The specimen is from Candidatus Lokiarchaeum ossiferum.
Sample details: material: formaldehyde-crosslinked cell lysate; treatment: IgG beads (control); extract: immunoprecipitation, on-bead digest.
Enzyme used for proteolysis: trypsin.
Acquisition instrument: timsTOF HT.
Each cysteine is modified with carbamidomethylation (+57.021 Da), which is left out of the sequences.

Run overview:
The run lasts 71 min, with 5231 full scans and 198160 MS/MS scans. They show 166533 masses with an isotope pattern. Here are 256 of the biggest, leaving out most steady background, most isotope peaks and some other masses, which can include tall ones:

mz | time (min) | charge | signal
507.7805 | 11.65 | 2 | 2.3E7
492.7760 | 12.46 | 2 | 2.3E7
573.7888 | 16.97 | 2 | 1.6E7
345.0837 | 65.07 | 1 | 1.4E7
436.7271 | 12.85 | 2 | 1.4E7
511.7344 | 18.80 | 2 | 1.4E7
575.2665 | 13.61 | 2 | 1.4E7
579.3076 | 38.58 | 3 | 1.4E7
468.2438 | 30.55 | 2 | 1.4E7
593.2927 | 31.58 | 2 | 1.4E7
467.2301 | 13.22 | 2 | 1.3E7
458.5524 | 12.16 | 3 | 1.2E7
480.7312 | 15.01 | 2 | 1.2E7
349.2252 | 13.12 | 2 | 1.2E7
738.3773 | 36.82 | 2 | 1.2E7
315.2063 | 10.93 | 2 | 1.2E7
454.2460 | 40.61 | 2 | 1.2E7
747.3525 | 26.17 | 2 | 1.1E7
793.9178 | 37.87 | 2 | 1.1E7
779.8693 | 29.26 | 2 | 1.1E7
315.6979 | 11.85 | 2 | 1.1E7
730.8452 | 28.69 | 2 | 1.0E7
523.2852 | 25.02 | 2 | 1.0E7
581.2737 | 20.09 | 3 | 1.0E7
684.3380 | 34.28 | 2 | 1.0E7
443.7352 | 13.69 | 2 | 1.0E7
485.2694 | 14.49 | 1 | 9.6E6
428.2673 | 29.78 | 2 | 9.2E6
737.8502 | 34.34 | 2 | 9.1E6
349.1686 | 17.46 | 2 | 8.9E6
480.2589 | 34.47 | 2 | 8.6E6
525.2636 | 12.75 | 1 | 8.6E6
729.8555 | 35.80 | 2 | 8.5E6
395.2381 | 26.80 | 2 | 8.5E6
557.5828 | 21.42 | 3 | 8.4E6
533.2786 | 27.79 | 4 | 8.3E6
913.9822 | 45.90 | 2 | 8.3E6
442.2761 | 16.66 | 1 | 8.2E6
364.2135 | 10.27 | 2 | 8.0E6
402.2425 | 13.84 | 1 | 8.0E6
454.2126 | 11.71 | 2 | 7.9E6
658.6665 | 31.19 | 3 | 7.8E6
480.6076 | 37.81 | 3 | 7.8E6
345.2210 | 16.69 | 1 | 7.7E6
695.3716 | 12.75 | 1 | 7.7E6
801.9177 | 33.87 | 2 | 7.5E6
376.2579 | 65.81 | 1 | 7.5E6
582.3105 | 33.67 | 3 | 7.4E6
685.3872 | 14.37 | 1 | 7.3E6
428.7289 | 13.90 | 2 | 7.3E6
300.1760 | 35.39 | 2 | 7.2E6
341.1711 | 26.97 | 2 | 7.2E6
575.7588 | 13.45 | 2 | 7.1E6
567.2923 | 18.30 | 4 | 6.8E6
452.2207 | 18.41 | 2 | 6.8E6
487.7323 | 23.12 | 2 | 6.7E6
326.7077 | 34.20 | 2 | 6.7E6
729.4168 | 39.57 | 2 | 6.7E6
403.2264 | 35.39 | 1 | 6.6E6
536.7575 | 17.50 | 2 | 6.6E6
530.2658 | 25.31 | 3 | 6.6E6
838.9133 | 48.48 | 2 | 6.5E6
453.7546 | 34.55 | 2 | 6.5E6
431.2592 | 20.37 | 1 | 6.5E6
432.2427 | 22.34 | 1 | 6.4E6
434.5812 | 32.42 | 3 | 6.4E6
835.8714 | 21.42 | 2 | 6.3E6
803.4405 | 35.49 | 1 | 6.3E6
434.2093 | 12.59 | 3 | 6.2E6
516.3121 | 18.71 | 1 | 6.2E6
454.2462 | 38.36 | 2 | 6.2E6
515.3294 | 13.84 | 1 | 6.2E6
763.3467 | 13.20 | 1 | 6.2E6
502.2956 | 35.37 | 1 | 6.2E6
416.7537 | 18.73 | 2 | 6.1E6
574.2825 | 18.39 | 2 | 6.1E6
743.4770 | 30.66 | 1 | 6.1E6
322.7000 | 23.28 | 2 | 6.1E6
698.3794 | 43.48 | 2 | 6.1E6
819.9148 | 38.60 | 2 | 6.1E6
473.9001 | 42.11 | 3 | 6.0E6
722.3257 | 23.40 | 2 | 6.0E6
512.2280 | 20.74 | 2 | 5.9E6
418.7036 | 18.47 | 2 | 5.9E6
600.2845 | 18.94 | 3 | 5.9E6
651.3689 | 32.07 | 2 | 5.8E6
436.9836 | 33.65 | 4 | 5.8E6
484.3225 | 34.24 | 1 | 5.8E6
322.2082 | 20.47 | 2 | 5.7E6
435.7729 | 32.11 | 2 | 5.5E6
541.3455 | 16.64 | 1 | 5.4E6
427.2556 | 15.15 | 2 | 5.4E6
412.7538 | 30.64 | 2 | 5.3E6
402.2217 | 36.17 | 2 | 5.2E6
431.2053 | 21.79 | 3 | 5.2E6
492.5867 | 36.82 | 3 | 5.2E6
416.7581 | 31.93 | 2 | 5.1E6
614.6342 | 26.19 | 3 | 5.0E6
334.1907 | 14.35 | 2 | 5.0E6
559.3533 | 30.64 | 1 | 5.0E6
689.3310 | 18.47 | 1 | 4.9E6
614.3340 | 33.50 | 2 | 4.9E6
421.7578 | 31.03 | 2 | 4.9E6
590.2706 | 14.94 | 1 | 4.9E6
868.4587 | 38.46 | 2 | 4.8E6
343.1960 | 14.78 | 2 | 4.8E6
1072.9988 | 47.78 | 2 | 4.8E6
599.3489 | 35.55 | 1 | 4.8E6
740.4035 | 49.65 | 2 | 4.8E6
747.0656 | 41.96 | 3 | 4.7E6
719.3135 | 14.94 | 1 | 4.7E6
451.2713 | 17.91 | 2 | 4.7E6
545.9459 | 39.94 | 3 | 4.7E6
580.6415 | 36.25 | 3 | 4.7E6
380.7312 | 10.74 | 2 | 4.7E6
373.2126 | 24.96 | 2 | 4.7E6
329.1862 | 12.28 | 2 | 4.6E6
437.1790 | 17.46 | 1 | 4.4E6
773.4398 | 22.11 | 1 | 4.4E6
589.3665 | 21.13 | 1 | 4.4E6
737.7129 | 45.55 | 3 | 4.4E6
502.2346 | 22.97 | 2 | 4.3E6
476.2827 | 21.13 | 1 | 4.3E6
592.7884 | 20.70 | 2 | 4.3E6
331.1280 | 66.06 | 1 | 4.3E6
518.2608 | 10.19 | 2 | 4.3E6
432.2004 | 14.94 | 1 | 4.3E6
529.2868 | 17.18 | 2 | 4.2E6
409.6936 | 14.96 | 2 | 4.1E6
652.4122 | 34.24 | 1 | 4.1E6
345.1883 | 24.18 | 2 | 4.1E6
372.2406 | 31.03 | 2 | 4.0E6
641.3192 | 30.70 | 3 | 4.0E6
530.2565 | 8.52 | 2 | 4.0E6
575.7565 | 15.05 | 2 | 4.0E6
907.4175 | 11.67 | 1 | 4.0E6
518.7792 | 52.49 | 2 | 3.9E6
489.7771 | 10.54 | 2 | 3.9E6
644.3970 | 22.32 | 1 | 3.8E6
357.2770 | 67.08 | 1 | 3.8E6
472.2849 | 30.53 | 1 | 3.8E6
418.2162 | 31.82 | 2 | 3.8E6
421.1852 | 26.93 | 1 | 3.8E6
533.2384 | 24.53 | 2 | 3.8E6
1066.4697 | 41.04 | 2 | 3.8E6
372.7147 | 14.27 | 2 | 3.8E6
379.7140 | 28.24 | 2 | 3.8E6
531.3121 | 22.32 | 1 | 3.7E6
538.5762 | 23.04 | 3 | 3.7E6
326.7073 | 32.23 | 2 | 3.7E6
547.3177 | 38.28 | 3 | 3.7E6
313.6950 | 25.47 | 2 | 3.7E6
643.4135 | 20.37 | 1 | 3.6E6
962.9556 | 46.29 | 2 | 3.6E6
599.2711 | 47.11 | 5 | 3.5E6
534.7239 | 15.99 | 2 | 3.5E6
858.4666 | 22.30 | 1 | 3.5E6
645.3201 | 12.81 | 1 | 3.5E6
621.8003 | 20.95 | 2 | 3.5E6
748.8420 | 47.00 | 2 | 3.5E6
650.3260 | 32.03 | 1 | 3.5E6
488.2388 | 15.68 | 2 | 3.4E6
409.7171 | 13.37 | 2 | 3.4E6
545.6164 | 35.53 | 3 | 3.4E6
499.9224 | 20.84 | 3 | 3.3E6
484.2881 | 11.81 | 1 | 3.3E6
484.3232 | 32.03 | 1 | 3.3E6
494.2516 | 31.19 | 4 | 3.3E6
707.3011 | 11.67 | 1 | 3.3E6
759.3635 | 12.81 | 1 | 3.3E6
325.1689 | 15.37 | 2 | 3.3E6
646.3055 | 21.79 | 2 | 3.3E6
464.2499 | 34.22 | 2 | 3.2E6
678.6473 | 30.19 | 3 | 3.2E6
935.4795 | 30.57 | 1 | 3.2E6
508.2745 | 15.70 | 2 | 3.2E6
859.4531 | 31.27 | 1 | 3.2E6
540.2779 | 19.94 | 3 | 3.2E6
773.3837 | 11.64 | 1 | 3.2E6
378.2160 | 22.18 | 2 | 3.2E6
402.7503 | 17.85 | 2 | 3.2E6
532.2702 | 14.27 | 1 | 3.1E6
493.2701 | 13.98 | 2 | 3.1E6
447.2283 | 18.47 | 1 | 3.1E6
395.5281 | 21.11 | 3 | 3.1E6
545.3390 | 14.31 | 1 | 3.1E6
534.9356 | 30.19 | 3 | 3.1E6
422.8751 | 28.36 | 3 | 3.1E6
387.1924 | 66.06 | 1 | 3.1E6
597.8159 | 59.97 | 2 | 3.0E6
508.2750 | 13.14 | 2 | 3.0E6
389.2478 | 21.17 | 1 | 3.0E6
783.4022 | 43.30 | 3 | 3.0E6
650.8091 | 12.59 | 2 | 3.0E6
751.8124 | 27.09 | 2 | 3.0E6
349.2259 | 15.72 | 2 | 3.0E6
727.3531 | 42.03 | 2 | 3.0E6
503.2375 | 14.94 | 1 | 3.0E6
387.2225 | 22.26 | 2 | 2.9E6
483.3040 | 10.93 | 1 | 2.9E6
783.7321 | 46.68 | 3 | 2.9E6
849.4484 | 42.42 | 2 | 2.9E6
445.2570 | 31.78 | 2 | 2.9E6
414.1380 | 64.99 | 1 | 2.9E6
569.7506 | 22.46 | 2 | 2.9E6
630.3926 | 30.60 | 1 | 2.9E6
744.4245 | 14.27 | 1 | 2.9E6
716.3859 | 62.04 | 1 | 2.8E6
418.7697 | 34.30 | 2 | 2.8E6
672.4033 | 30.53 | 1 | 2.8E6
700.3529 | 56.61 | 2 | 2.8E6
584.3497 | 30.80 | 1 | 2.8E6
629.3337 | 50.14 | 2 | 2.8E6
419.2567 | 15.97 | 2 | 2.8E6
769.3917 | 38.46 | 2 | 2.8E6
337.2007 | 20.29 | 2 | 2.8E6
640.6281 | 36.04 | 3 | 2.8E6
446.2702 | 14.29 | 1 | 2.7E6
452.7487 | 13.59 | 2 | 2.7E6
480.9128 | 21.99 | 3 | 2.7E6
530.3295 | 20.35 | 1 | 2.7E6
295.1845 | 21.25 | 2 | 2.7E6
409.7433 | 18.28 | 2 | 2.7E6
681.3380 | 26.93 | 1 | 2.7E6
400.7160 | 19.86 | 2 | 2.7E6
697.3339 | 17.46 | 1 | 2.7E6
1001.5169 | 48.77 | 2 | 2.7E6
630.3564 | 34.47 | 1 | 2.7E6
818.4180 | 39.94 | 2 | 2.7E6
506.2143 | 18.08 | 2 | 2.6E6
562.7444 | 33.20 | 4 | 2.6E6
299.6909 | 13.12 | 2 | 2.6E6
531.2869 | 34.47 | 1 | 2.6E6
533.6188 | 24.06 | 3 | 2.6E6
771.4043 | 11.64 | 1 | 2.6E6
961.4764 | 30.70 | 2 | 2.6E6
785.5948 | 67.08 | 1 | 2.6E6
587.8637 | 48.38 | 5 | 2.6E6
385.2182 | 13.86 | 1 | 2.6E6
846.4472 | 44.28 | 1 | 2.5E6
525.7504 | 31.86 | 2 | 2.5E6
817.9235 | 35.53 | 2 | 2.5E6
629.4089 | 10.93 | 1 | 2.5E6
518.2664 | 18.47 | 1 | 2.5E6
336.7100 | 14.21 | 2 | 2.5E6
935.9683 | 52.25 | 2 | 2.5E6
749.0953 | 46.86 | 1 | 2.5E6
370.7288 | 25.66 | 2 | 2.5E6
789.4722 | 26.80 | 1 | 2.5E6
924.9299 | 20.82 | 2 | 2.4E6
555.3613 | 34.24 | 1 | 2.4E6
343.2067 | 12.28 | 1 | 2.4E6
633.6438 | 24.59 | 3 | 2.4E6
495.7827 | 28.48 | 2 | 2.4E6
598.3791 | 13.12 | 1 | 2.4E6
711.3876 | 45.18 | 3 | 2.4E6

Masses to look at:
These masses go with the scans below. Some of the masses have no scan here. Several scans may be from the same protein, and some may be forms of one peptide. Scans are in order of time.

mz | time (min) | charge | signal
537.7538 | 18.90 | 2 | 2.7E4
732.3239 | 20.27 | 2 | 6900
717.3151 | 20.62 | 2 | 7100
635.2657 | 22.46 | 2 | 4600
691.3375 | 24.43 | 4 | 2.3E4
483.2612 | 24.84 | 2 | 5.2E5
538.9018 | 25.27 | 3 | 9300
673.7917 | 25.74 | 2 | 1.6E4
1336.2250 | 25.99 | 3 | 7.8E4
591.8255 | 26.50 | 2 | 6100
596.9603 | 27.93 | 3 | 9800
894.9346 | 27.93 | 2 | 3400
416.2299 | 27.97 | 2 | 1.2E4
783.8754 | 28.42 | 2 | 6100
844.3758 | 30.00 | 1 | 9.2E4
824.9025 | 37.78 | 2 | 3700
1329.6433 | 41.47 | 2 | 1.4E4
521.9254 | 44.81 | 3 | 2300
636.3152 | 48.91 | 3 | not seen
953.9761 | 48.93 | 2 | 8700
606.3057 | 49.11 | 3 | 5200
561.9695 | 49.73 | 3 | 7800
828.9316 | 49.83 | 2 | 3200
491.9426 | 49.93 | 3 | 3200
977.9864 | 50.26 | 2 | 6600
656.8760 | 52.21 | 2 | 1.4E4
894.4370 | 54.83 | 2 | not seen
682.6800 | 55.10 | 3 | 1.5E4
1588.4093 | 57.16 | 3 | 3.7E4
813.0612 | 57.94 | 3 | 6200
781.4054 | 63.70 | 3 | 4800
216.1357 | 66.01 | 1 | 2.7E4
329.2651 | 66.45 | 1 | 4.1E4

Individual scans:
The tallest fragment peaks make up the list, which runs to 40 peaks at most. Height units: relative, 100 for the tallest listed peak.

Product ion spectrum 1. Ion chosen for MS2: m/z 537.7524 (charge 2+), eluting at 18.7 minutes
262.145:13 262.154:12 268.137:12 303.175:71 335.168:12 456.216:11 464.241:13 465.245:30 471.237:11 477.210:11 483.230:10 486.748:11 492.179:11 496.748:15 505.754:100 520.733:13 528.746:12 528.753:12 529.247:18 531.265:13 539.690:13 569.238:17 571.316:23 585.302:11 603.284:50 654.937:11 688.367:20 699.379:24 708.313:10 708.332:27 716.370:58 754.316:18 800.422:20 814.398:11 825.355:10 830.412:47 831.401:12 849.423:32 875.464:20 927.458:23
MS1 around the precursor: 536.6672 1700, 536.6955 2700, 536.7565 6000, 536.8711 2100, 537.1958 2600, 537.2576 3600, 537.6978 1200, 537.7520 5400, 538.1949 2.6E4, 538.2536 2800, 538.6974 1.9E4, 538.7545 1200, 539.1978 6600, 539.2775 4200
Identified fragments:
303.175	y(2)
528.746	parent-H2O(2+)
529.247	parent-NH3(2+)
699.379	y(6)
754.316	b(7)-H2O
800.422	y(7)
Rank 1: NCTGPEIQR (prob. 0.90)
Source protein: Translation initiation factor 6 (eif6, A0ABY6HMY7)

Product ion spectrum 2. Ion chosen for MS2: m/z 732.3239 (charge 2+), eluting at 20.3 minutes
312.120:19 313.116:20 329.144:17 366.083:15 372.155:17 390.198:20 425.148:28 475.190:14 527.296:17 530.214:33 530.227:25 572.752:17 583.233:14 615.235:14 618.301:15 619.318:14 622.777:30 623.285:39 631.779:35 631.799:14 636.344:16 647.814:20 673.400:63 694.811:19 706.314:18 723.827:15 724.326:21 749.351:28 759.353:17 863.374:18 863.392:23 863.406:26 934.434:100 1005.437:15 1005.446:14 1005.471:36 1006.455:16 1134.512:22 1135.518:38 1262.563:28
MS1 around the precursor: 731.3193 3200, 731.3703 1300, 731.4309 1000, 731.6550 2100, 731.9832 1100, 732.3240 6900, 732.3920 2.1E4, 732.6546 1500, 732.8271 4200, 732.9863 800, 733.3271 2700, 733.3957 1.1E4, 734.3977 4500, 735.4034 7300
Identified fragments:
313.116	b(3)-NH3
329.144	internal QEA
390.198	y(3)
530.227	b(5)
618.301	y(5)
622.777	y(11)-H2O(2+)
623.285	y(11)-NH3(2+)
631.779	y(11)(2+)
749.351	y(6)
863.392	y(7)
934.434	y(8)
1005.471	y(9)
1134.512	y(10)
1262.563	y(11)
Rank 1: SNQEAANMEVDQK (prob. 0.99)
Source protein: Replication factor A (NEF87_002666, A0ABY6HUW6)

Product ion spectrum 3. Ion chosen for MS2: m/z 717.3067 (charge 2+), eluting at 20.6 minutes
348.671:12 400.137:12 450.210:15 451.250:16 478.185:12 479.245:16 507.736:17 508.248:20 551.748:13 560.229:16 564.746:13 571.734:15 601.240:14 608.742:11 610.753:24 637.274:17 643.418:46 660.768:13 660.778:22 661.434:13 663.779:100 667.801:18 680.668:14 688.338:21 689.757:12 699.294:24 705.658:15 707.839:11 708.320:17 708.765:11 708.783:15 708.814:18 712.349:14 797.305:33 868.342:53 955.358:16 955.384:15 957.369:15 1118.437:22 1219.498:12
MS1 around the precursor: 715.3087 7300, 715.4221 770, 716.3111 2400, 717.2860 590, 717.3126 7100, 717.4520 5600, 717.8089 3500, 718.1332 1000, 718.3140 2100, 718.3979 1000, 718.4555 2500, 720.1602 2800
Identified fragments:
478.185	y(8)(2+)
479.245	b(4)
601.240	y(10)-H2O(2+)
637.274	y(5)
660.768	y(11)(2+)
797.305	y(6)
868.342	y(7)
955.384	y(8)
1118.437	y(9)
1219.498	y(10)
Rank 1: ITTYSACSTCNR (prob. 0.99)
Source protein: Replication factor A (NEF87_002666, A0ABY6HUW6)

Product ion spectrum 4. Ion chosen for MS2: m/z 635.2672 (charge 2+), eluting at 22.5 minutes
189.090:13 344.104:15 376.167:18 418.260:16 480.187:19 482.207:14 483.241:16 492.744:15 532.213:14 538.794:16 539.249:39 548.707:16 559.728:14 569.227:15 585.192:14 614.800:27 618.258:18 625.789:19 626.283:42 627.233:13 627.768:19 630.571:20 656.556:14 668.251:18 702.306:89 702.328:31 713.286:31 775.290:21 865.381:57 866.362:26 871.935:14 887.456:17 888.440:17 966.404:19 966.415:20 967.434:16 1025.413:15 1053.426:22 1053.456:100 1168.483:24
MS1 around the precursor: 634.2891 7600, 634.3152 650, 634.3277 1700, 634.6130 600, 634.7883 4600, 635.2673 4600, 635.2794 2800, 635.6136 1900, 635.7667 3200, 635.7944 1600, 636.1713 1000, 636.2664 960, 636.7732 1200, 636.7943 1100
Identified fragments:
189.090	a(2)
539.249	y(4)
702.306	y(5)
713.286	b(6)-H2O
865.381	y(6)
966.415	y(7)
1053.456	y(8)
1168.483	y(9)
Rank 1: TDSTYYYDNK (prob. 0.99)
Source protein: Uncharacterized protein (NEF87_001952, A0ABY6HTG3)

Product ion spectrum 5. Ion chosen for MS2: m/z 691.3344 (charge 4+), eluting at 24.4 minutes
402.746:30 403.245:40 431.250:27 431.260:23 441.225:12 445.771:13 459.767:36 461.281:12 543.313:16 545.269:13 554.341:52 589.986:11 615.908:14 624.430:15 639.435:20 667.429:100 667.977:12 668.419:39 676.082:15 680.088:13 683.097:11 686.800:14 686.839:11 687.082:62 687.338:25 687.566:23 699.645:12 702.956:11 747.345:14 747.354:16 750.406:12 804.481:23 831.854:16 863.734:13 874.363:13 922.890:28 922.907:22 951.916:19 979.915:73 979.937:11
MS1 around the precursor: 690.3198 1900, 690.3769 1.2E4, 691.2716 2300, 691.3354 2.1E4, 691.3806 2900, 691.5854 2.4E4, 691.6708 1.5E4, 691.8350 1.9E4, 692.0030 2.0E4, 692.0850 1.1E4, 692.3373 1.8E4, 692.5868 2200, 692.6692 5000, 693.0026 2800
Identified fragments: none made
Rank 1: unidentified

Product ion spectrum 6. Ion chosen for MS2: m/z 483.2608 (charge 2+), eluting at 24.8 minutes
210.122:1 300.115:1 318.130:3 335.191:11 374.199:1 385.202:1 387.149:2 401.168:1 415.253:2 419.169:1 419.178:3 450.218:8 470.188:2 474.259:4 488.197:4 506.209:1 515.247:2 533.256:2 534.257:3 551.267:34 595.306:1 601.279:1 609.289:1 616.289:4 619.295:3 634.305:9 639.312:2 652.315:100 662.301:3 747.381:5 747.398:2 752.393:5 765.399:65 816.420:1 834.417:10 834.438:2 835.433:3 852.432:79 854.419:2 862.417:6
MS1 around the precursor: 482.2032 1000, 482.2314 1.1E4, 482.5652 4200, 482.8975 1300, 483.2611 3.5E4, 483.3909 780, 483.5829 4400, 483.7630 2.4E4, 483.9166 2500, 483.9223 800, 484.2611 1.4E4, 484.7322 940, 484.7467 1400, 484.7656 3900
Identified fragments:
318.130	internal TTD
335.191	y(3)
374.199	y(7)-H2O(2+)
415.253	b(4)
419.178	internal TTDT
450.218	y(4)
474.259	parent-H2O(2+)
533.256	y(5)-H2O
551.267	y(5)
634.305	y(6)-H2O
652.315	y(6)
747.381	y(7)-H2O
765.399	y(7)
834.417	y(8)-H2O
852.432	y(8)
Rank 1: ISITTDTSK (prob. 0.75)

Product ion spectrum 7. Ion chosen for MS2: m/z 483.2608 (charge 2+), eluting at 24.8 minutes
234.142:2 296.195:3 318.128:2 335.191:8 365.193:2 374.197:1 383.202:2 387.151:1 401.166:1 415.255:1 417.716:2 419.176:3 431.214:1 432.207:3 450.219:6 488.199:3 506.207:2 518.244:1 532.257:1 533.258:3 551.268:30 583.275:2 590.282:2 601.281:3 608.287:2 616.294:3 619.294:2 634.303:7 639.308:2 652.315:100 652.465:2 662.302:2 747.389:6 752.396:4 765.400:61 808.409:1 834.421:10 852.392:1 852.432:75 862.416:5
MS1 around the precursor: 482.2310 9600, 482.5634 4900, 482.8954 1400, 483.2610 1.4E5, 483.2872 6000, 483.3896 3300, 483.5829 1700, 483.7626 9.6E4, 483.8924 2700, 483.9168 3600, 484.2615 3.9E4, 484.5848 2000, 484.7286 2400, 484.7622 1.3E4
Identified fragments:
234.142	y(2)
296.195	b(3)-H2O
318.128	internal TTD
335.191	y(3)
374.197	y(7)-H2O(2+)
383.202	y(7)(2+)
415.255	b(4)
417.716	y(8)-H2O(2+)
419.176	internal TTDT
431.214	internal ITTD
432.207	y(4)-H2O
450.219	y(4)
533.258	y(5)-H2O
551.268	y(5)
634.303	y(6)-H2O
652.315	y(6)
747.389	y(7)-H2O
765.400	y(7)
834.421	y(8)-H2O
852.432	y(8)
Rank 1: ISITTDTSK (prob. 0.75)

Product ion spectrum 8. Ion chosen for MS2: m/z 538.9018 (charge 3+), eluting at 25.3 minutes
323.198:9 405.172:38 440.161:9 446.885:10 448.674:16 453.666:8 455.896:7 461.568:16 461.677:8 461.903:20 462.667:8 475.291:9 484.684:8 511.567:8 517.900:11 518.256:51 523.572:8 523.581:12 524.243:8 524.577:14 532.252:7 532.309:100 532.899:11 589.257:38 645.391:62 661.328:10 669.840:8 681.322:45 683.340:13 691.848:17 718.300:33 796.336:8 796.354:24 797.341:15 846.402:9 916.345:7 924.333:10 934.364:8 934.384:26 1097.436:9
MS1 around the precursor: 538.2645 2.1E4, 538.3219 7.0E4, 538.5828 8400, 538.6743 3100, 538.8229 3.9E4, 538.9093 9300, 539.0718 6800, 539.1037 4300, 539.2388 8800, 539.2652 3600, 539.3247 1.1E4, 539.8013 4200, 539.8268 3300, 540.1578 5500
Identified fragments:
405.172	y(3)
518.256	y(4)
532.899	parent-H2O(3+)
589.257	b(5)
681.322	y(5)
718.300	b(6)
796.354	y(6)
934.384	b(8)
1097.436	b(9)
Rank 1: DRTSEETDYIDDR (prob. 0.99)
Source protein: SDR family oxidoreductase (NEF87_001311, A0ABY6HND7)

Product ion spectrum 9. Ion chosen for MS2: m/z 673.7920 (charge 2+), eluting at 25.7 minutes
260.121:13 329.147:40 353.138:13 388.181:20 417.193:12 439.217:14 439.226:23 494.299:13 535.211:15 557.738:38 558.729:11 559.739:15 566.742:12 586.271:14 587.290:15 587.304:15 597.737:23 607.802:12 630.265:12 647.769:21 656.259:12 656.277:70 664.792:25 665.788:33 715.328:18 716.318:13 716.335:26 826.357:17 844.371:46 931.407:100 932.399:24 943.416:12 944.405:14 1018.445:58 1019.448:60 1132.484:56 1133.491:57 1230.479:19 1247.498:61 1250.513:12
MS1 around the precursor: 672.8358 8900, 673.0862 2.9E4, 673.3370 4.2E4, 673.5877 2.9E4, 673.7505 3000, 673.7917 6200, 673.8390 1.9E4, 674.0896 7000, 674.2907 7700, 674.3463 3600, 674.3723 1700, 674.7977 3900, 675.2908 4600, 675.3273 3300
Identified fragments:
329.147	b(3)
439.217	y(3)
557.738	y(9)-H2O(2+)
566.742	y(9)(2+)
664.792	parent-H2O(2+)
715.328	y(5)
826.357	y(6)-H2O
844.371	y(6)
931.407	y(7)
1018.445	y(8)
1019.448	y(8) iso1
1132.484	y(9)
1133.491	y(9) iso1
1230.479	y(10)-NH3
1247.498	y(10)
Rank 1: VDNSSEEFYEK (prob. 0.99)
Source protein: SDR family oxidoreductase (NEF87_001311, A0ABY6HND7)

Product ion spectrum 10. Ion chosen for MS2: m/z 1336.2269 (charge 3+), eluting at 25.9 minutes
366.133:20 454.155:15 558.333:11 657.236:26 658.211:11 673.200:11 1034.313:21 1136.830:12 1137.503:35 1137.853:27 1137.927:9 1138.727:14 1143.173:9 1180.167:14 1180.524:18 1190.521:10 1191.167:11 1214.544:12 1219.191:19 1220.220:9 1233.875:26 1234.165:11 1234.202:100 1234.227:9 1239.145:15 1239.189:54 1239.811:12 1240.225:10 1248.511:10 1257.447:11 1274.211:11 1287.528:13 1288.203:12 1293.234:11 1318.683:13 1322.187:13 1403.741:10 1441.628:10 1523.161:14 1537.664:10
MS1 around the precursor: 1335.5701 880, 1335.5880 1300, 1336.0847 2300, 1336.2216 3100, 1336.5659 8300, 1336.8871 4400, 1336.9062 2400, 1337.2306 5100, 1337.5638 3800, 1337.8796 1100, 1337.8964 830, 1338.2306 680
Identified fragments: none made
Rank 1: not identified

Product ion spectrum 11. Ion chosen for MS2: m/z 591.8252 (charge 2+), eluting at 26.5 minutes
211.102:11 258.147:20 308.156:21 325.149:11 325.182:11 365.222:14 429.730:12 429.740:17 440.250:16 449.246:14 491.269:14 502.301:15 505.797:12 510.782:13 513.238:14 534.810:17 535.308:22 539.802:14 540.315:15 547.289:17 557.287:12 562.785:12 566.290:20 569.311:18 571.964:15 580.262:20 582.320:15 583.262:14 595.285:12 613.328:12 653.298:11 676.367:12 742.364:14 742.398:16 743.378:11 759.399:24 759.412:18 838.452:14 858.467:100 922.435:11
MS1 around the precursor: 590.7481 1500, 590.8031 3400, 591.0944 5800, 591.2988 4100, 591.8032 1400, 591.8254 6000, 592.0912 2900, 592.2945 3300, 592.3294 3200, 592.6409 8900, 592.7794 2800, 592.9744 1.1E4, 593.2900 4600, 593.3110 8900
Identified fragments:
258.147	y(2)-NH3
308.156	b(3)-NH3
325.182	b(3)
429.740	y(7)(2+)
502.301	y(4)
534.810	y(9)(2+)
535.308	y(9)(2+) iso1
613.328	y(5)-H2O
742.364	y(6)-NH3
759.399	y(6)
858.467	y(7)
Rank 1: NPIVQENIQK (prob. 0.90)
Source protein: Coenzyme A biosynthesis bifunctional protein CoaBC (coaBC, A0ABY6HPT9)

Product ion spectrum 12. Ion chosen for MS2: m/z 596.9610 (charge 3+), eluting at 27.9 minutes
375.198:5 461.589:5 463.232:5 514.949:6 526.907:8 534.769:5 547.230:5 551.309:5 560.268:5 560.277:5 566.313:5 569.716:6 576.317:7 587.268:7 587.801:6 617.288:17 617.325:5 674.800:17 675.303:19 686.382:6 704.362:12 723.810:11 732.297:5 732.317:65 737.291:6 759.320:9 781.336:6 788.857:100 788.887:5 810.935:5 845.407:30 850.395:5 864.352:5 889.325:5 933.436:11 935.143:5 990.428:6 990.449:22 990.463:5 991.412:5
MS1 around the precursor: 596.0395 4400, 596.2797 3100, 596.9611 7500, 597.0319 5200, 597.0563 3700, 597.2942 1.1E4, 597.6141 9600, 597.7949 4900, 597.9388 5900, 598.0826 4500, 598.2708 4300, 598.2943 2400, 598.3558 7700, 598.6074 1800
Identified fragments:
375.198	y(3)
617.288	y(11)(2+)
617.325	y(5)
674.800	y(12)(2+)
675.303	y(12)(2+) iso1
704.362	y(6)
723.810	y(13)-NH3(2+)
732.317	y(13)(2+)
788.857	y(14)(2+)
845.407	y(15)(2+)
933.436	y(8)
990.449	y(9)
Rank 1: VIIDDDKGDNSEIEAR (prob. 0.99)
Source protein: ATP-dependent endonuclease (NEF87_004852, A0ABY6I0B8)

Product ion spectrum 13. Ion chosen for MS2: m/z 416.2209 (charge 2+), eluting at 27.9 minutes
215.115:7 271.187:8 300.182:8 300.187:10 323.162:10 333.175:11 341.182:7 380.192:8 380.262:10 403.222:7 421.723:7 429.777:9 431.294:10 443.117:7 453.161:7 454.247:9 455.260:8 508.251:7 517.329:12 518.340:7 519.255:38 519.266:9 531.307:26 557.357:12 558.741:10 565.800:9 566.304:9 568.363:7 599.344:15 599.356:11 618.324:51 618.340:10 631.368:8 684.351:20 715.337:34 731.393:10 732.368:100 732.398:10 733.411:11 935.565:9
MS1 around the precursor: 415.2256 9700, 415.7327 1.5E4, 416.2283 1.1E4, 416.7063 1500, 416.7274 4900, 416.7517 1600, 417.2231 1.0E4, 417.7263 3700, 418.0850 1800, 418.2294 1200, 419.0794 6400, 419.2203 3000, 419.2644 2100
Identified fragments:
333.175	y(3)
519.255	y(4)
618.324	y(5)
715.337	y(6)-NH3
732.368	y(6)
Rank 1: VNVWGEK (prob. 0.85)
Source protein: Replication factor A (NEF87_002666, A0ABY6HUW6)

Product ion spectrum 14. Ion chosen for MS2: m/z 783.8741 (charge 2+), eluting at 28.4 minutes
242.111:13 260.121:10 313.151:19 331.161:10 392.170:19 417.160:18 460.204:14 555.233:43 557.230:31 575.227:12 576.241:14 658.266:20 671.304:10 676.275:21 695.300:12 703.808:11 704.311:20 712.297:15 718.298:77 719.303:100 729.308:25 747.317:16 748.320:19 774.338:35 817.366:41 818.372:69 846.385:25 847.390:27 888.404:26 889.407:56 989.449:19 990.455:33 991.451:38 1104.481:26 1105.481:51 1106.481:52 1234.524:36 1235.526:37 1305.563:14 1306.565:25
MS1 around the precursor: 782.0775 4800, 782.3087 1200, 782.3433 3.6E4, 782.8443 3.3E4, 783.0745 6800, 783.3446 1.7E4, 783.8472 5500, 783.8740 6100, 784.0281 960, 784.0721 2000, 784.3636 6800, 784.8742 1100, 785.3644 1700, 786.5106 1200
Identified fragments:
671.304	b(6)
1234.524	b(11)
1235.526	b(11) iso1
Rank 1: DIAENQSQFSNVSK (prob. 0.60)
Source protein: ATP-dependent endonuclease (NEF87_004852, A0ABY6I0B8), if the peptide is right

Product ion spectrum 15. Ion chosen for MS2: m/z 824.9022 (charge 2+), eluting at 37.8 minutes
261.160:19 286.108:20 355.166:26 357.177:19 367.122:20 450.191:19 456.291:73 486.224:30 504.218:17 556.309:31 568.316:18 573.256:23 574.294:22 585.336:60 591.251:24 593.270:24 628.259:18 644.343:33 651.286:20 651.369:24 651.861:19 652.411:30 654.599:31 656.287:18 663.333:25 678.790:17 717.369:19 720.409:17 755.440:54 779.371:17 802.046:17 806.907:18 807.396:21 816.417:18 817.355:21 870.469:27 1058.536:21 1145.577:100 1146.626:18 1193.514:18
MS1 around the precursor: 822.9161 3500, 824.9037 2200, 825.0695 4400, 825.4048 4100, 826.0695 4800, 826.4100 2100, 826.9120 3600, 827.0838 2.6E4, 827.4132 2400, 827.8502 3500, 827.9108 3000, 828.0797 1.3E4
Identified fragments:
286.108	b(3)-H2O
456.291	y(4)
486.224	b(5)-H2O
568.316	y(5)-NH3
573.256	b(6)-H2O
585.336	y(5)
591.251	b(6)
755.440	y(7)
870.469	y(8)
1058.536	y(10)
1145.577	y(11)
1193.514	b(12)
Rank 1: DTSSISSTDGLEPIAR (prob. 0.90)
Source protein: Uncharacterized protein (NEF87_001952, A0ABY6HTG3)

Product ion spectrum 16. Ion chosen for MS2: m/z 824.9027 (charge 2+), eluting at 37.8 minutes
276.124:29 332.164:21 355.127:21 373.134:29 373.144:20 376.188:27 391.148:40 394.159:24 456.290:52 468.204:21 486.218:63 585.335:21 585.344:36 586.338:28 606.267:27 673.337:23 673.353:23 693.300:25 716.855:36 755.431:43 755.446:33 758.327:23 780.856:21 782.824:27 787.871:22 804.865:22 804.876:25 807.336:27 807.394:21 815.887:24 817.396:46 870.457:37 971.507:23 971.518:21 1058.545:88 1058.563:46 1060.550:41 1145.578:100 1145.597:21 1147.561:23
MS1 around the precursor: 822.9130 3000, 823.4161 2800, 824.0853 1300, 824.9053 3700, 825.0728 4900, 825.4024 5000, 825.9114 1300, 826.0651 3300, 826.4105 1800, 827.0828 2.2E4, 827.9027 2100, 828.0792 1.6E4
The same precursor as scan 15 and at about the same time. The peaks in common include that scan's y(4), y(5), y(7), y(8), y(10) and y(11).
Identified fragments:
276.124	a(3)
373.134	b(4)-H2O
391.148	b(4)
456.290	y(4)
486.218	b(5)-H2O
585.335	y(5)
673.353	y(13)(2+)
716.855	y(14)(2+)
755.446	y(7)
815.887	parent-H2O(2+)
870.457	y(8)
971.518	y(9)
1058.545	y(10)
1145.578	y(11)
Rank 1: DTSSISSTDGLEPIAR (prob. 0.99)
Source protein: Uncharacterized protein (NEF87_001952, A0ABY6HTG3)

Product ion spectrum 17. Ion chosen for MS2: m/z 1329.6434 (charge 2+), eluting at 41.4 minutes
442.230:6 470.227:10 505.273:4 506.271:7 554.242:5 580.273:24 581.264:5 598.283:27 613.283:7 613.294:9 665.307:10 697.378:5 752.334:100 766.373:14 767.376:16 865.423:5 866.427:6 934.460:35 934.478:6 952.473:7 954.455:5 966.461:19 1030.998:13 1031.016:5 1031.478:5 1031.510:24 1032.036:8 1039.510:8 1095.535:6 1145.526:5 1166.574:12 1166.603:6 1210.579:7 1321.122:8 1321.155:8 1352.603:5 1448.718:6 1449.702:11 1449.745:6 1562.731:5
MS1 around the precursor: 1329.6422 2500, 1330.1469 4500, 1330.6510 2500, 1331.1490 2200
Identified fragments: none made
Rank 1: none found

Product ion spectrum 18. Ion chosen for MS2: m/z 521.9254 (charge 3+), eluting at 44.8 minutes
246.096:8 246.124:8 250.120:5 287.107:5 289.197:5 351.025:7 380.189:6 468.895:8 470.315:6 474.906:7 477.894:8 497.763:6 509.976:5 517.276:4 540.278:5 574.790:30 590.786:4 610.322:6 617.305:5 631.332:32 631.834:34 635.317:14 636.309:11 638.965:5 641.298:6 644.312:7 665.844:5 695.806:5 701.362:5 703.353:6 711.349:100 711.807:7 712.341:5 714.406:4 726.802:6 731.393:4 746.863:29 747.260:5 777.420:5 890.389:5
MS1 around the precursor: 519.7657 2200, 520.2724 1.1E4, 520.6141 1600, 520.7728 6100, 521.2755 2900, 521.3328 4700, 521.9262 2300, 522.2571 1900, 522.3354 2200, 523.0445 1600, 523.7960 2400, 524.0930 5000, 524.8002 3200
Identified fragments:
517.276	y(8)(2+)
574.790	y(9)(2+)
617.305	y(5)-H2O
631.332	y(10)(2+)
631.834	y(10)(2+) iso1
635.317	y(5)
711.349	y(11)(2+)
746.863	y(12)(2+)
Rank 1: AACIDRIESMIER (prob. 0.99)
Source protein: beta-galactosidase (NEF87_002912, A0ABY6HW91)

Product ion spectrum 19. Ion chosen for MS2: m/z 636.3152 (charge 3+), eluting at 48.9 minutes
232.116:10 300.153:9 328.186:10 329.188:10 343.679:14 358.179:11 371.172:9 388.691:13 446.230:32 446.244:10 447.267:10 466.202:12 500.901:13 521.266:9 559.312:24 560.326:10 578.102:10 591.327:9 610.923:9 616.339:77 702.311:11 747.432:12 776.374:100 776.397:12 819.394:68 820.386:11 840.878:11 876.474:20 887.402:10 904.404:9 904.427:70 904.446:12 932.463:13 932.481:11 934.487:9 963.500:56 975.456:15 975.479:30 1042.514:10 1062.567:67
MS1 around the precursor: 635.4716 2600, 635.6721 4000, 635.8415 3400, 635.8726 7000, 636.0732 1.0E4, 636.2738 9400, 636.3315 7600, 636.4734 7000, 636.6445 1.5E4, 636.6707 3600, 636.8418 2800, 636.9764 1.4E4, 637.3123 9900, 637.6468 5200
Identified fragments:
328.186	b(3)
358.179	y(3)-NH3
388.691	y(7)(2+)
446.230	y(4)
559.312	y(5)
616.339	y(6)
776.374	y(7)
819.394	b(8)
887.402	y(9)-NH3
904.427	y(9)
932.481	b(9)
975.479	y(10)
1042.514	b(11)-H2O
Rank 1: VLDFAGTDLAGACGLANNK (prob. 0.90)
Source protein: Translation initiation factor 6 (eif6, A0ABY6HMY7)

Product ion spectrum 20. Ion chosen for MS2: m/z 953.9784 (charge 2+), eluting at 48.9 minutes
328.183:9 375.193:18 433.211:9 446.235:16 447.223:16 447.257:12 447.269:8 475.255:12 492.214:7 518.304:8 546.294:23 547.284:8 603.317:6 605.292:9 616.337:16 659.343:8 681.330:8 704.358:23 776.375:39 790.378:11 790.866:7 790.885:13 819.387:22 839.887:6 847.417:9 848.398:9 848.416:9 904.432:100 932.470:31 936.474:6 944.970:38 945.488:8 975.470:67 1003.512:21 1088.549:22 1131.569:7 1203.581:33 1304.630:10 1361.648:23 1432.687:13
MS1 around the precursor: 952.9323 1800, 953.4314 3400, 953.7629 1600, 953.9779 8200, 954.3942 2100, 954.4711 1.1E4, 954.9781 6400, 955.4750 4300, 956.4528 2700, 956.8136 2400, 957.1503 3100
The same neutral mass as scan 19, in a different charge state and at about the same time. Shared peaks include scan 19's b(3), b(8), b(9), y(4), y(6), y(7), y(9) and y(10).
Identified fragments:
328.183	b(3)
375.193	y(3)
446.235	y(4)
447.223	internal LDFA
447.257	a(4)
475.255	b(4)
546.294	b(5)
603.317	b(6)
616.337	y(6)
681.330	y(14)(2+)
704.358	b(7)
776.375	y(7)
790.378	y(16)(2+)
790.885	y(16)(2+) iso1
819.387	b(8)
847.417	y(8)
848.416	y(8) iso1
904.432	y(9)
932.470	b(9)
944.970	parent-H2O(2+)
975.470	y(10)
1003.512	b(10)
1088.549	y(11)
1131.569	b(12)
1203.581	y(12)
1304.630	y(13)
1361.648	y(14)
1432.687	y(15)
Rank 1: VLDFAGTDLAGACGLANNK (prob. 0.99)
Source protein: Translation initiation factor 6 (eif6, A0ABY6HMY7)

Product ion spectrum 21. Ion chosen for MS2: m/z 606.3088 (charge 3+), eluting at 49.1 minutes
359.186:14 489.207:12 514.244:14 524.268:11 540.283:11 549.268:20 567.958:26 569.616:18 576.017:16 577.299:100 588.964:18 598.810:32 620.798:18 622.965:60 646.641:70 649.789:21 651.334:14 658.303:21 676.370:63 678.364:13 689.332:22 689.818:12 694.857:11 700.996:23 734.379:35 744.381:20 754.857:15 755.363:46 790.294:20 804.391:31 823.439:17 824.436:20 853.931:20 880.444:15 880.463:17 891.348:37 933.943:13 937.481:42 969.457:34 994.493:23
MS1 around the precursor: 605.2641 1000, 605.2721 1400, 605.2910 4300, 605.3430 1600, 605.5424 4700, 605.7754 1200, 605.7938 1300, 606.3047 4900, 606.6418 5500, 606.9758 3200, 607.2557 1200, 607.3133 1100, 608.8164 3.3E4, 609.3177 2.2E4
Identified fragments:
524.268	y(9)-H2O(2+)
577.299	y(5)
651.334	b(6)
676.370	y(6)
734.379	b(7)-H2O
823.439	y(7)
880.444	b(8)
937.481	y(8)
994.493	b(9)
Rank 1: VVHVESTQNFVDAMLK (prob. 0.90)
Source protein: Coenzyme A biosynthesis bifunctional protein CoaBC (coaBC, A0ABY6HPT9)

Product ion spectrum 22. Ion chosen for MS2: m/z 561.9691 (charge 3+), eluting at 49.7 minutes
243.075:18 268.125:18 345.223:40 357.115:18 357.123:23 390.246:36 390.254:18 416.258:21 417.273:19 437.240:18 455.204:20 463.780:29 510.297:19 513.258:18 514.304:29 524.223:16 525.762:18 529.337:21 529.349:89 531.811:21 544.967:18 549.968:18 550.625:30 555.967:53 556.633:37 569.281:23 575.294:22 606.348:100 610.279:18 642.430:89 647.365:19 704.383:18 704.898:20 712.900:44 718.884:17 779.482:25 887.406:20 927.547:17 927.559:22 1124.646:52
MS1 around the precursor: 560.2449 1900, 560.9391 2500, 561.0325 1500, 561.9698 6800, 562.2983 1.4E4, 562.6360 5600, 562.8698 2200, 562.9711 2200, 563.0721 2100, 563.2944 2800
Identified fragments:
243.075	b(2)-NH3
345.223	y(3)
357.123	b(3)-NH3
390.246	y(7)(2+)
416.258	y(4)
455.204	b(4)-H2O
463.780	y(8)(2+)
514.304	y(9)(2+)
529.349	y(5)
555.967	parent-H2O(3+)
569.281	b(10)-H2O(2+)
606.348	y(11)(2+)
642.430	y(6)
647.365	y(12)-NH3(2+)
704.383	y(13)-NH3(2+)
712.900	y(13)(2+)
779.482	y(7)
887.406	b(8)-H2O
1124.646	y(10)
Rank 1: QMNVSPTFHLLAAVR (prob. 0.99)
Source protein: SDR family oxidoreductase (NEF87_001311, A0ABY6HND7)

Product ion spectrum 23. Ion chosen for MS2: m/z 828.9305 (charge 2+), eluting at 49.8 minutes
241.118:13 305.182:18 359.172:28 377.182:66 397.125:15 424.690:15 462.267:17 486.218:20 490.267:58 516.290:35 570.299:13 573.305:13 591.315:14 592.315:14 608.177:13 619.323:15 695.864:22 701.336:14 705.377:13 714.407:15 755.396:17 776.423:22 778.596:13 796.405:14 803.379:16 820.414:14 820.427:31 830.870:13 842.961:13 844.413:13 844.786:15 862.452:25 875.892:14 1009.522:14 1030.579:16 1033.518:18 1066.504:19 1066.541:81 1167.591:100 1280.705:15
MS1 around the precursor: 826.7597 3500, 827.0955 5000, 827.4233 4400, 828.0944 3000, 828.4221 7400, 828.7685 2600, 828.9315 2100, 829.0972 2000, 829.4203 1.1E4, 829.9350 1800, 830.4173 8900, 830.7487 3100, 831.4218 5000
Identified fragments:
305.182	y(3)
359.172	b(3)-H2O
377.182	b(3)
490.267	b(4)
573.305	b(5)-H2O
591.315	b(5)
695.864	y(13)-H2O(2+)
755.396	y(14)(2+)
820.414	parent-NH3(2+)
862.452	y(8)
1009.522	y(9)
1066.541	y(10)
1167.591	y(11)
Rank 1: FTQITGFSDEIIGTK (prob. 0.99)
Source protein: PAS domain-containing protein (NEF87_003407, A0ABY6HXP5)

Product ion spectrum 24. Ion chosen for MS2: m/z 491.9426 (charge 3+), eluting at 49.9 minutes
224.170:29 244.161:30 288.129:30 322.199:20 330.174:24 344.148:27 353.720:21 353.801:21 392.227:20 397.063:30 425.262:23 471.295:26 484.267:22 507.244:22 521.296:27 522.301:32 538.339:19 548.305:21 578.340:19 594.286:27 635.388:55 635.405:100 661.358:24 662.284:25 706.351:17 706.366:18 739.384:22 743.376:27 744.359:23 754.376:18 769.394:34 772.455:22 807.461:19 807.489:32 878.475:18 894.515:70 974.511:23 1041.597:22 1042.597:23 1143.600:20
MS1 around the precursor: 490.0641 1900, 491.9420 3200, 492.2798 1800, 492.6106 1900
Identified fragments:
353.720	y(6)(2+)
425.262	y(3)
521.296	y(9)(2+)
538.339	y(4)
635.405	y(5)
807.489	y(7)
894.515	y(8)
1041.597	y(9)
1042.597	y(9) iso1
Rank 1: GVYLFSTAPIHIR (prob. 0.99)
Source protein: beta-galactosidase (NEF87_002912, A0ABY6HW91)

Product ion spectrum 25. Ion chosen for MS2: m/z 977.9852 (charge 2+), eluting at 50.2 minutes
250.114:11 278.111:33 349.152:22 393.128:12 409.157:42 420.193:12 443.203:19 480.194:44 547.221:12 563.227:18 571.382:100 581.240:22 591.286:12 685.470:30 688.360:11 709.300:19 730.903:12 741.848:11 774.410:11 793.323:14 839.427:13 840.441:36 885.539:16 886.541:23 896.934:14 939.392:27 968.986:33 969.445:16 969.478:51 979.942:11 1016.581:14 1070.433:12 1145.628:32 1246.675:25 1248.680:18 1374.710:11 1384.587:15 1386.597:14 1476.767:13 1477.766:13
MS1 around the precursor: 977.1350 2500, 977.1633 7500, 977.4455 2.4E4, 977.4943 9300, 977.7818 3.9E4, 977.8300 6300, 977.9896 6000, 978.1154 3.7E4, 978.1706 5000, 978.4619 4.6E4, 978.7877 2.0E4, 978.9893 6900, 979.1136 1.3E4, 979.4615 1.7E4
Identified fragments:
278.111	b(2)
409.157	b(3)
480.194	b(4)
563.227	b(5)-H2O
571.382	y(5)
581.240	b(5)
709.300	b(6)
793.323	b(7)-NH3
839.427	y(15)(2+)
885.539	y(8)
939.392	b(8)
968.986	parent-H2O(2+)
969.478	parent-NH3(2+)
1016.581	y(9)
1070.433	b(9)
1145.628	y(10)
1246.675	y(11)
1384.587	b(12)
Rank 1: NYMATQTEMSNLPLTIK (prob. 0.99)
Source protein: SDR family oxidoreductase (NEF87_001311, A0ABY6HND7)

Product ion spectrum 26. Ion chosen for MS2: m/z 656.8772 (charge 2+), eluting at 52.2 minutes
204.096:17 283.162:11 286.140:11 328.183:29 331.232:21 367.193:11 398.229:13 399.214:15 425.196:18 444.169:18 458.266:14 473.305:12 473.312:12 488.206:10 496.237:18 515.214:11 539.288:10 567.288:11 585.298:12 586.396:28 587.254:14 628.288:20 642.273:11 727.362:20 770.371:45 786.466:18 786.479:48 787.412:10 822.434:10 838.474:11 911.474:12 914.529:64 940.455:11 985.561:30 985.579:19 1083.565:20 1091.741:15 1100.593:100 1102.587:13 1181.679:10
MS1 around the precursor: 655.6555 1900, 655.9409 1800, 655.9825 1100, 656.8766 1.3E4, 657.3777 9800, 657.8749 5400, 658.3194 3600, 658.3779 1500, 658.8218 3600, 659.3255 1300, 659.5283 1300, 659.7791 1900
Identified fragments:
286.140	internal VDA
328.183	b(3)
331.232	y(3)
399.214	b(4)
444.169	internal DAQE
473.305	y(5)
586.396	y(6)
727.362	b(7)
786.466	y(8)
822.434	b(8)-H2O
911.474	b(9)
914.529	y(9)
985.561	y(10)
1083.565	y(11)-NH3
1100.593	y(11)
Rank 1: LVDAQEAIAAALK (prob. 0.99)
Source protein: Translation initiation factor 6 (eif6, A0ABY6HMY7)

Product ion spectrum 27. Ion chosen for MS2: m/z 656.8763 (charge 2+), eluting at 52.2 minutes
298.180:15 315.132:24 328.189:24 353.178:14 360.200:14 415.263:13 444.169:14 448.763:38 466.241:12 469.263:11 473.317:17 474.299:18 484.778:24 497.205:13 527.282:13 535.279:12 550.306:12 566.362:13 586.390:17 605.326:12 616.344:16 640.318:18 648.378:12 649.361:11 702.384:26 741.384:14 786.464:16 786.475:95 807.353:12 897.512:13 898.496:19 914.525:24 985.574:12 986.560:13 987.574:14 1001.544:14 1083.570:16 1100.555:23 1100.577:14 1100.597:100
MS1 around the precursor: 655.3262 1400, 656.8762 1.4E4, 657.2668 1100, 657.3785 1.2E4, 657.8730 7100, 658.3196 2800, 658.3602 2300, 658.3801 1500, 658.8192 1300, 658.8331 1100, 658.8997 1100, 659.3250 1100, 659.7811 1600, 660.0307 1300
Same precursor as scan 26 and at about the same time. Recurring here: that scan's b(3), y(5), y(6), y(8), y(9), y(10) and y(11).
Identified fragments:
315.132	internal DAQ
328.189	b(3)
448.763	y(9)-H2O(2+)
473.317	y(5)
484.778	y(10)-NH3(2+)
527.282	b(5)
586.390	y(6)
786.475	y(8)
897.512	y(9)-NH3
914.525	y(9)
985.574	y(10)
1083.570	y(11)-NH3
1100.597	y(11)
Rank 1: LVDAQEAIAAALK (prob. 0.99)
Source protein: Translation initiation factor 6 (eif6, A0ABY6HMY7)

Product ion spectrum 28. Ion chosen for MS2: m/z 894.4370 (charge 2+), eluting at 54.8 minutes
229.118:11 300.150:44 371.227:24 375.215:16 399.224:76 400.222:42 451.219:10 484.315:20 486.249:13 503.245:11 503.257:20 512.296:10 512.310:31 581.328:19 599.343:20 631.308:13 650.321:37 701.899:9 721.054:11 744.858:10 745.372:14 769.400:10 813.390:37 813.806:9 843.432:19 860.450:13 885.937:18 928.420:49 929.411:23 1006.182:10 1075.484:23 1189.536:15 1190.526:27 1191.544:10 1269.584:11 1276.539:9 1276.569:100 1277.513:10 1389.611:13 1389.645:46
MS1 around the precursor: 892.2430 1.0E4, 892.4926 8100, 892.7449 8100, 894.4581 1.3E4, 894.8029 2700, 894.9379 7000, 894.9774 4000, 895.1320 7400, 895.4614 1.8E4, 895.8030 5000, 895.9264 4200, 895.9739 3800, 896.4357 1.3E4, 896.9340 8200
Identified fragments:
229.118	b(2)
371.227	a(4)
399.224	b(4)
484.315	a(5)
503.257	y(4)
512.310	b(5)
581.328	b(6)-H2O
599.343	b(6)
650.321	y(5)
744.858	y(12)(2+)
813.390	y(6)
843.432	b(8)-NH3
860.450	b(8)
928.420	y(7)
1075.484	y(8)
1189.536	y(9)
1276.569	y(10)
1389.645	y(11)
Rank 1: IDAVISNFDYFEQAR (prob. 0.99)
Source protein: SDR family oxidoreductase (NEF87_001311, A0ABY6HND7)

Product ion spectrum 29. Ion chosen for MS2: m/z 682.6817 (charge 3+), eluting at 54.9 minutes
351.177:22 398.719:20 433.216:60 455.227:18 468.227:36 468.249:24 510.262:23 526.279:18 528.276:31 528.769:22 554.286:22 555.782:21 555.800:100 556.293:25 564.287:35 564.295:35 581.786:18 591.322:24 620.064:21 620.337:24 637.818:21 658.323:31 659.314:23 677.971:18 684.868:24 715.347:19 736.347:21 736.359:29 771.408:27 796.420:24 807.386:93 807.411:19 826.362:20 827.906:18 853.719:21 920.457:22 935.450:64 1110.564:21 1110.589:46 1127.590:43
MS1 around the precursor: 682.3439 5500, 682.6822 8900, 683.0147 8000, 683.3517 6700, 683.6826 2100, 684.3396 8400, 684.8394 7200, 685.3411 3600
Identified fragments:
351.177	b(5)(2+)
468.227	b(7)(2+)
554.286	b(4)
555.800	y(9)(2+)
591.322	y(10)(2+)
637.818	b(10)(2+)
658.323	y(5)
771.408	y(6)
827.906	y(13)(2+)
935.450	b(7)
1110.589	y(9)
Rank 1: RHPYFYAPELLYYANK picked at isotope +1 (prob. 0.90)
Source protein: Albumin (ALB, P02769, Bos taurus), a common contaminant

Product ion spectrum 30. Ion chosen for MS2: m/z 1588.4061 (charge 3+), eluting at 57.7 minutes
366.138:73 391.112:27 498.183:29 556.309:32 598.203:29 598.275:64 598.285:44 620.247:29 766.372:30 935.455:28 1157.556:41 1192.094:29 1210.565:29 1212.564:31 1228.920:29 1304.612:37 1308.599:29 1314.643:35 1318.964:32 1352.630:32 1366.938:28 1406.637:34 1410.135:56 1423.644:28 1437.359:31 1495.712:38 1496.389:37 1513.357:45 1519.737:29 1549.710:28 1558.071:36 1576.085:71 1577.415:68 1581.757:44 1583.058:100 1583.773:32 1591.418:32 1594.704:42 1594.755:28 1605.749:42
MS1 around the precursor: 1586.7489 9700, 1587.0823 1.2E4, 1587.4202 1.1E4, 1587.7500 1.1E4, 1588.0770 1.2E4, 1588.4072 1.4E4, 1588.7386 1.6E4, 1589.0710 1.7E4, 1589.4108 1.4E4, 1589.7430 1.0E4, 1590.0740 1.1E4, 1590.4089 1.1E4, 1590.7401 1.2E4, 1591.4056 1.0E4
Identified fragments: none made
Rank 1: no peptide assigned

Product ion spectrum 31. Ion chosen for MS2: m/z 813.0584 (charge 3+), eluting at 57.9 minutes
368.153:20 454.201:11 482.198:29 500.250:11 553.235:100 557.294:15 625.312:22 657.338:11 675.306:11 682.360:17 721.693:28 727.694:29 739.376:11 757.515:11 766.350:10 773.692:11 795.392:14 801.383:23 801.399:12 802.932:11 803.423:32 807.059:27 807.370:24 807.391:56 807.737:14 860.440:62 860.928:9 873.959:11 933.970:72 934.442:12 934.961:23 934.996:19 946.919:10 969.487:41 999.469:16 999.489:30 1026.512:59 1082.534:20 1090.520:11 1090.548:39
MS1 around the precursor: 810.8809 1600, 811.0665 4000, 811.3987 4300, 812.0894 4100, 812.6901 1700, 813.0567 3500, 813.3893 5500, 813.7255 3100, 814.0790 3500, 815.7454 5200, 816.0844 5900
Identified fragments:
368.153	b(3)-H2O
482.198	b(4)-H2O
500.250	y(8)(2+)
553.235	b(5)-H2O
625.312	y(10)(2+)
675.306	y(5)
802.932	y(13)(2+)
807.059	parent-H2O(3+)
807.391	parent-NH3(3+)
860.440	y(14)(2+)
933.970	y(15)(2+)
969.487	y(16)(2+)
999.489	y(8)
1026.512	y(17)(2+)
1090.548	y(18)(2+)
Rank 1: EQQNAFDEILHLPNLNEEQR (prob. 0.40)

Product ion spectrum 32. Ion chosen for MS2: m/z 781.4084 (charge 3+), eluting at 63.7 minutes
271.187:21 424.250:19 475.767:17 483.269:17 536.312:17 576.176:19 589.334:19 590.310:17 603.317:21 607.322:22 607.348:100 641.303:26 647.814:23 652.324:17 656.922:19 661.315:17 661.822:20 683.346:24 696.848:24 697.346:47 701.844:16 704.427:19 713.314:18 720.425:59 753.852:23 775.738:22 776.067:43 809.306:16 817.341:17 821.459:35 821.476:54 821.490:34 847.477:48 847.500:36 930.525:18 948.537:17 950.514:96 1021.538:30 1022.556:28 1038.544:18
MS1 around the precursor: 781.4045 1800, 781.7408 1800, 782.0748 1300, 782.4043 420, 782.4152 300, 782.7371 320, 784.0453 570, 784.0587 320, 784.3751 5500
Identified fragments:
424.250	b(8)(2+)
475.767	y(8)(2+)
536.312	y(4)
589.334	y(5)-H2O
590.310	y(5)-NH3
607.348	y(5)
652.324	b(12)-H2O(2+)
661.315	b(12)(2+)
661.822	b(12)(2+) iso1
696.848	b(13)(2+)
720.425	y(6)
775.738	parent-NH3(3+)
776.067	parent-NH3(3+) iso1
821.476	y(7)
847.477	b(8)
930.525	b(9)-H2O
948.537	b(9)
950.514	y(8)
1021.538	y(9)
Rank 1: GVIVHPMITEEDAETIAEFLK (prob. 0.90)
Source protein: Translation initiation factor 6 (eif6, A0ABY6HMY7)

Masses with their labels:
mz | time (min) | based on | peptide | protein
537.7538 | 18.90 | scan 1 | NCTGPEIQR | eif6
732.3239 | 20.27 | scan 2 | SNQEAANMEVDQK | Replication factor A (A0ABY6HUW6)
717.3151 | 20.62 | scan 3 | ITTYSACSTCNR | Replication factor A (A0ABY6HUW6)
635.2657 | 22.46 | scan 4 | TDSTYYYDNK | Uncharacterized protein (A0ABY6HTG3)
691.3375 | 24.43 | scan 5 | unknown | -
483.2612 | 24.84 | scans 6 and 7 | ISITTDTSK (uncertain) | -
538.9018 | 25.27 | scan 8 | DRTSEETDYIDDR | SDR family oxidoreductase (A0ABY6HND7)
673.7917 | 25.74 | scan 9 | VDNSSEEFYEK | SDR family oxidoreductase (A0ABY6HND7)
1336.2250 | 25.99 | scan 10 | unknown | -
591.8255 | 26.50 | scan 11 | NPIVQENIQK | coaBC
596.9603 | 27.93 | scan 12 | VIIDDDKGDNSEIEAR | ATP-dependent endonuclease (A0ABY6I0B8)
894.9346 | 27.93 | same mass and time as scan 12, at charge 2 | VIIDDDKGDNSEIEAR | ATP-dependent endonuclease (A0ABY6I0B8)
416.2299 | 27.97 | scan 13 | VNVWGEK | Replication factor A (A0ABY6HUW6)
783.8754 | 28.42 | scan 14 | DIAENQSQFSNVSK (uncertain) | ATP-dependent endonuclease (A0ABY6I0B8), if the peptide is right
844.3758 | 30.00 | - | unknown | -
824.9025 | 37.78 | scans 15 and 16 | DTSSISSTDGLEPIAR | Uncharacterized protein (A0ABY6HTG3)
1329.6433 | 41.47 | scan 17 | unknown | -
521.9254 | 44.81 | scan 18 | AACIDRIESMIER | beta-galactosidase (A0ABY6HW91)
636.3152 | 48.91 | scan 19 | VLDFAGTDLAGACGLANNK | eif6
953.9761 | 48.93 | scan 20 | VLDFAGTDLAGACGLANNK | eif6
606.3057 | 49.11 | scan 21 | VVHVESTQNFVDAMLK | coaBC
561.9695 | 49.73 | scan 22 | QMNVSPTFHLLAAVR | SDR family oxidoreductase (A0ABY6HND7)
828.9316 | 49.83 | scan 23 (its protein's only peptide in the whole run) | FTQITGFSDEIIGTK | PAS domain-containing protein (A0ABY6HXP5) (rests on one peptide)
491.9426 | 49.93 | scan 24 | GVYLFSTAPIHIR | beta-galactosidase (A0ABY6HW91)
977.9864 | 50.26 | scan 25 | NYMATQTEMSNLPLTIK | SDR family oxidoreductase (A0ABY6HND7)
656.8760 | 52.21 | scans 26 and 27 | LVDAQEAIAAALK | eif6
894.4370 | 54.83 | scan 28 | IDAVISNFDYFEQAR | SDR family oxidoreductase (A0ABY6HND7)
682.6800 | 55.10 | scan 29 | RHPYFYAPELLYYANK picked at isotope +1 | ALB of Bos taurus, a contaminant
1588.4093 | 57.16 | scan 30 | unknown | -
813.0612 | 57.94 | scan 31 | EQQNAFDEILHLPNLNEEQR (only a guess) | -
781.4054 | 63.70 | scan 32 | GVIVHPMITEEDAETIAEFLK | eif6
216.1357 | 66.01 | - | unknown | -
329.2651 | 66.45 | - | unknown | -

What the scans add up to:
- Scans 1, 19, 20, 26, 27 and 32: 4 peptides of Translation initiation factor 6 (eif6, A0ABY6HMY7). These scans cover residues 121-133, 138-177 and 208-216 of its 224 residues.
- Scans 2, 3 and 13: 3 peptides of Replication factor A (NEF87_002666, A0ABY6HUW6). These scans cover residues 55-67, 358-364 and 454-465 of its 579 residues.
- Scans 4, 15 and 16: 2 peptides of Uncharacterized protein (NEF87_001952, A0ABY6HTG3). These scans cover residues 1208-1223 and 1419-1428 of its 2065 residues.
- Scans 8, 9, 22, 25 and 28: 5 peptides of SDR family oxidoreductase (NEF87_001311, A0ABY6HND7). These scans cover residues 72-84, 112-137, 140-154 and 235-251 of its 285 residues.
- Scans 11 and 21: 2 peptides of Coenzyme A biosynthesis bifunctional protein CoaBC (coaBC, A0ABY6HPT9). These scans cover residues 155-164 and 266-281 of its 423 residues.
- Scans 18 and 24: 2 peptides of beta-galactosidase (NEF87_002912, A0ABY6HW91). These scans cover residues 209-221 and 433-445 of its 1051 residues.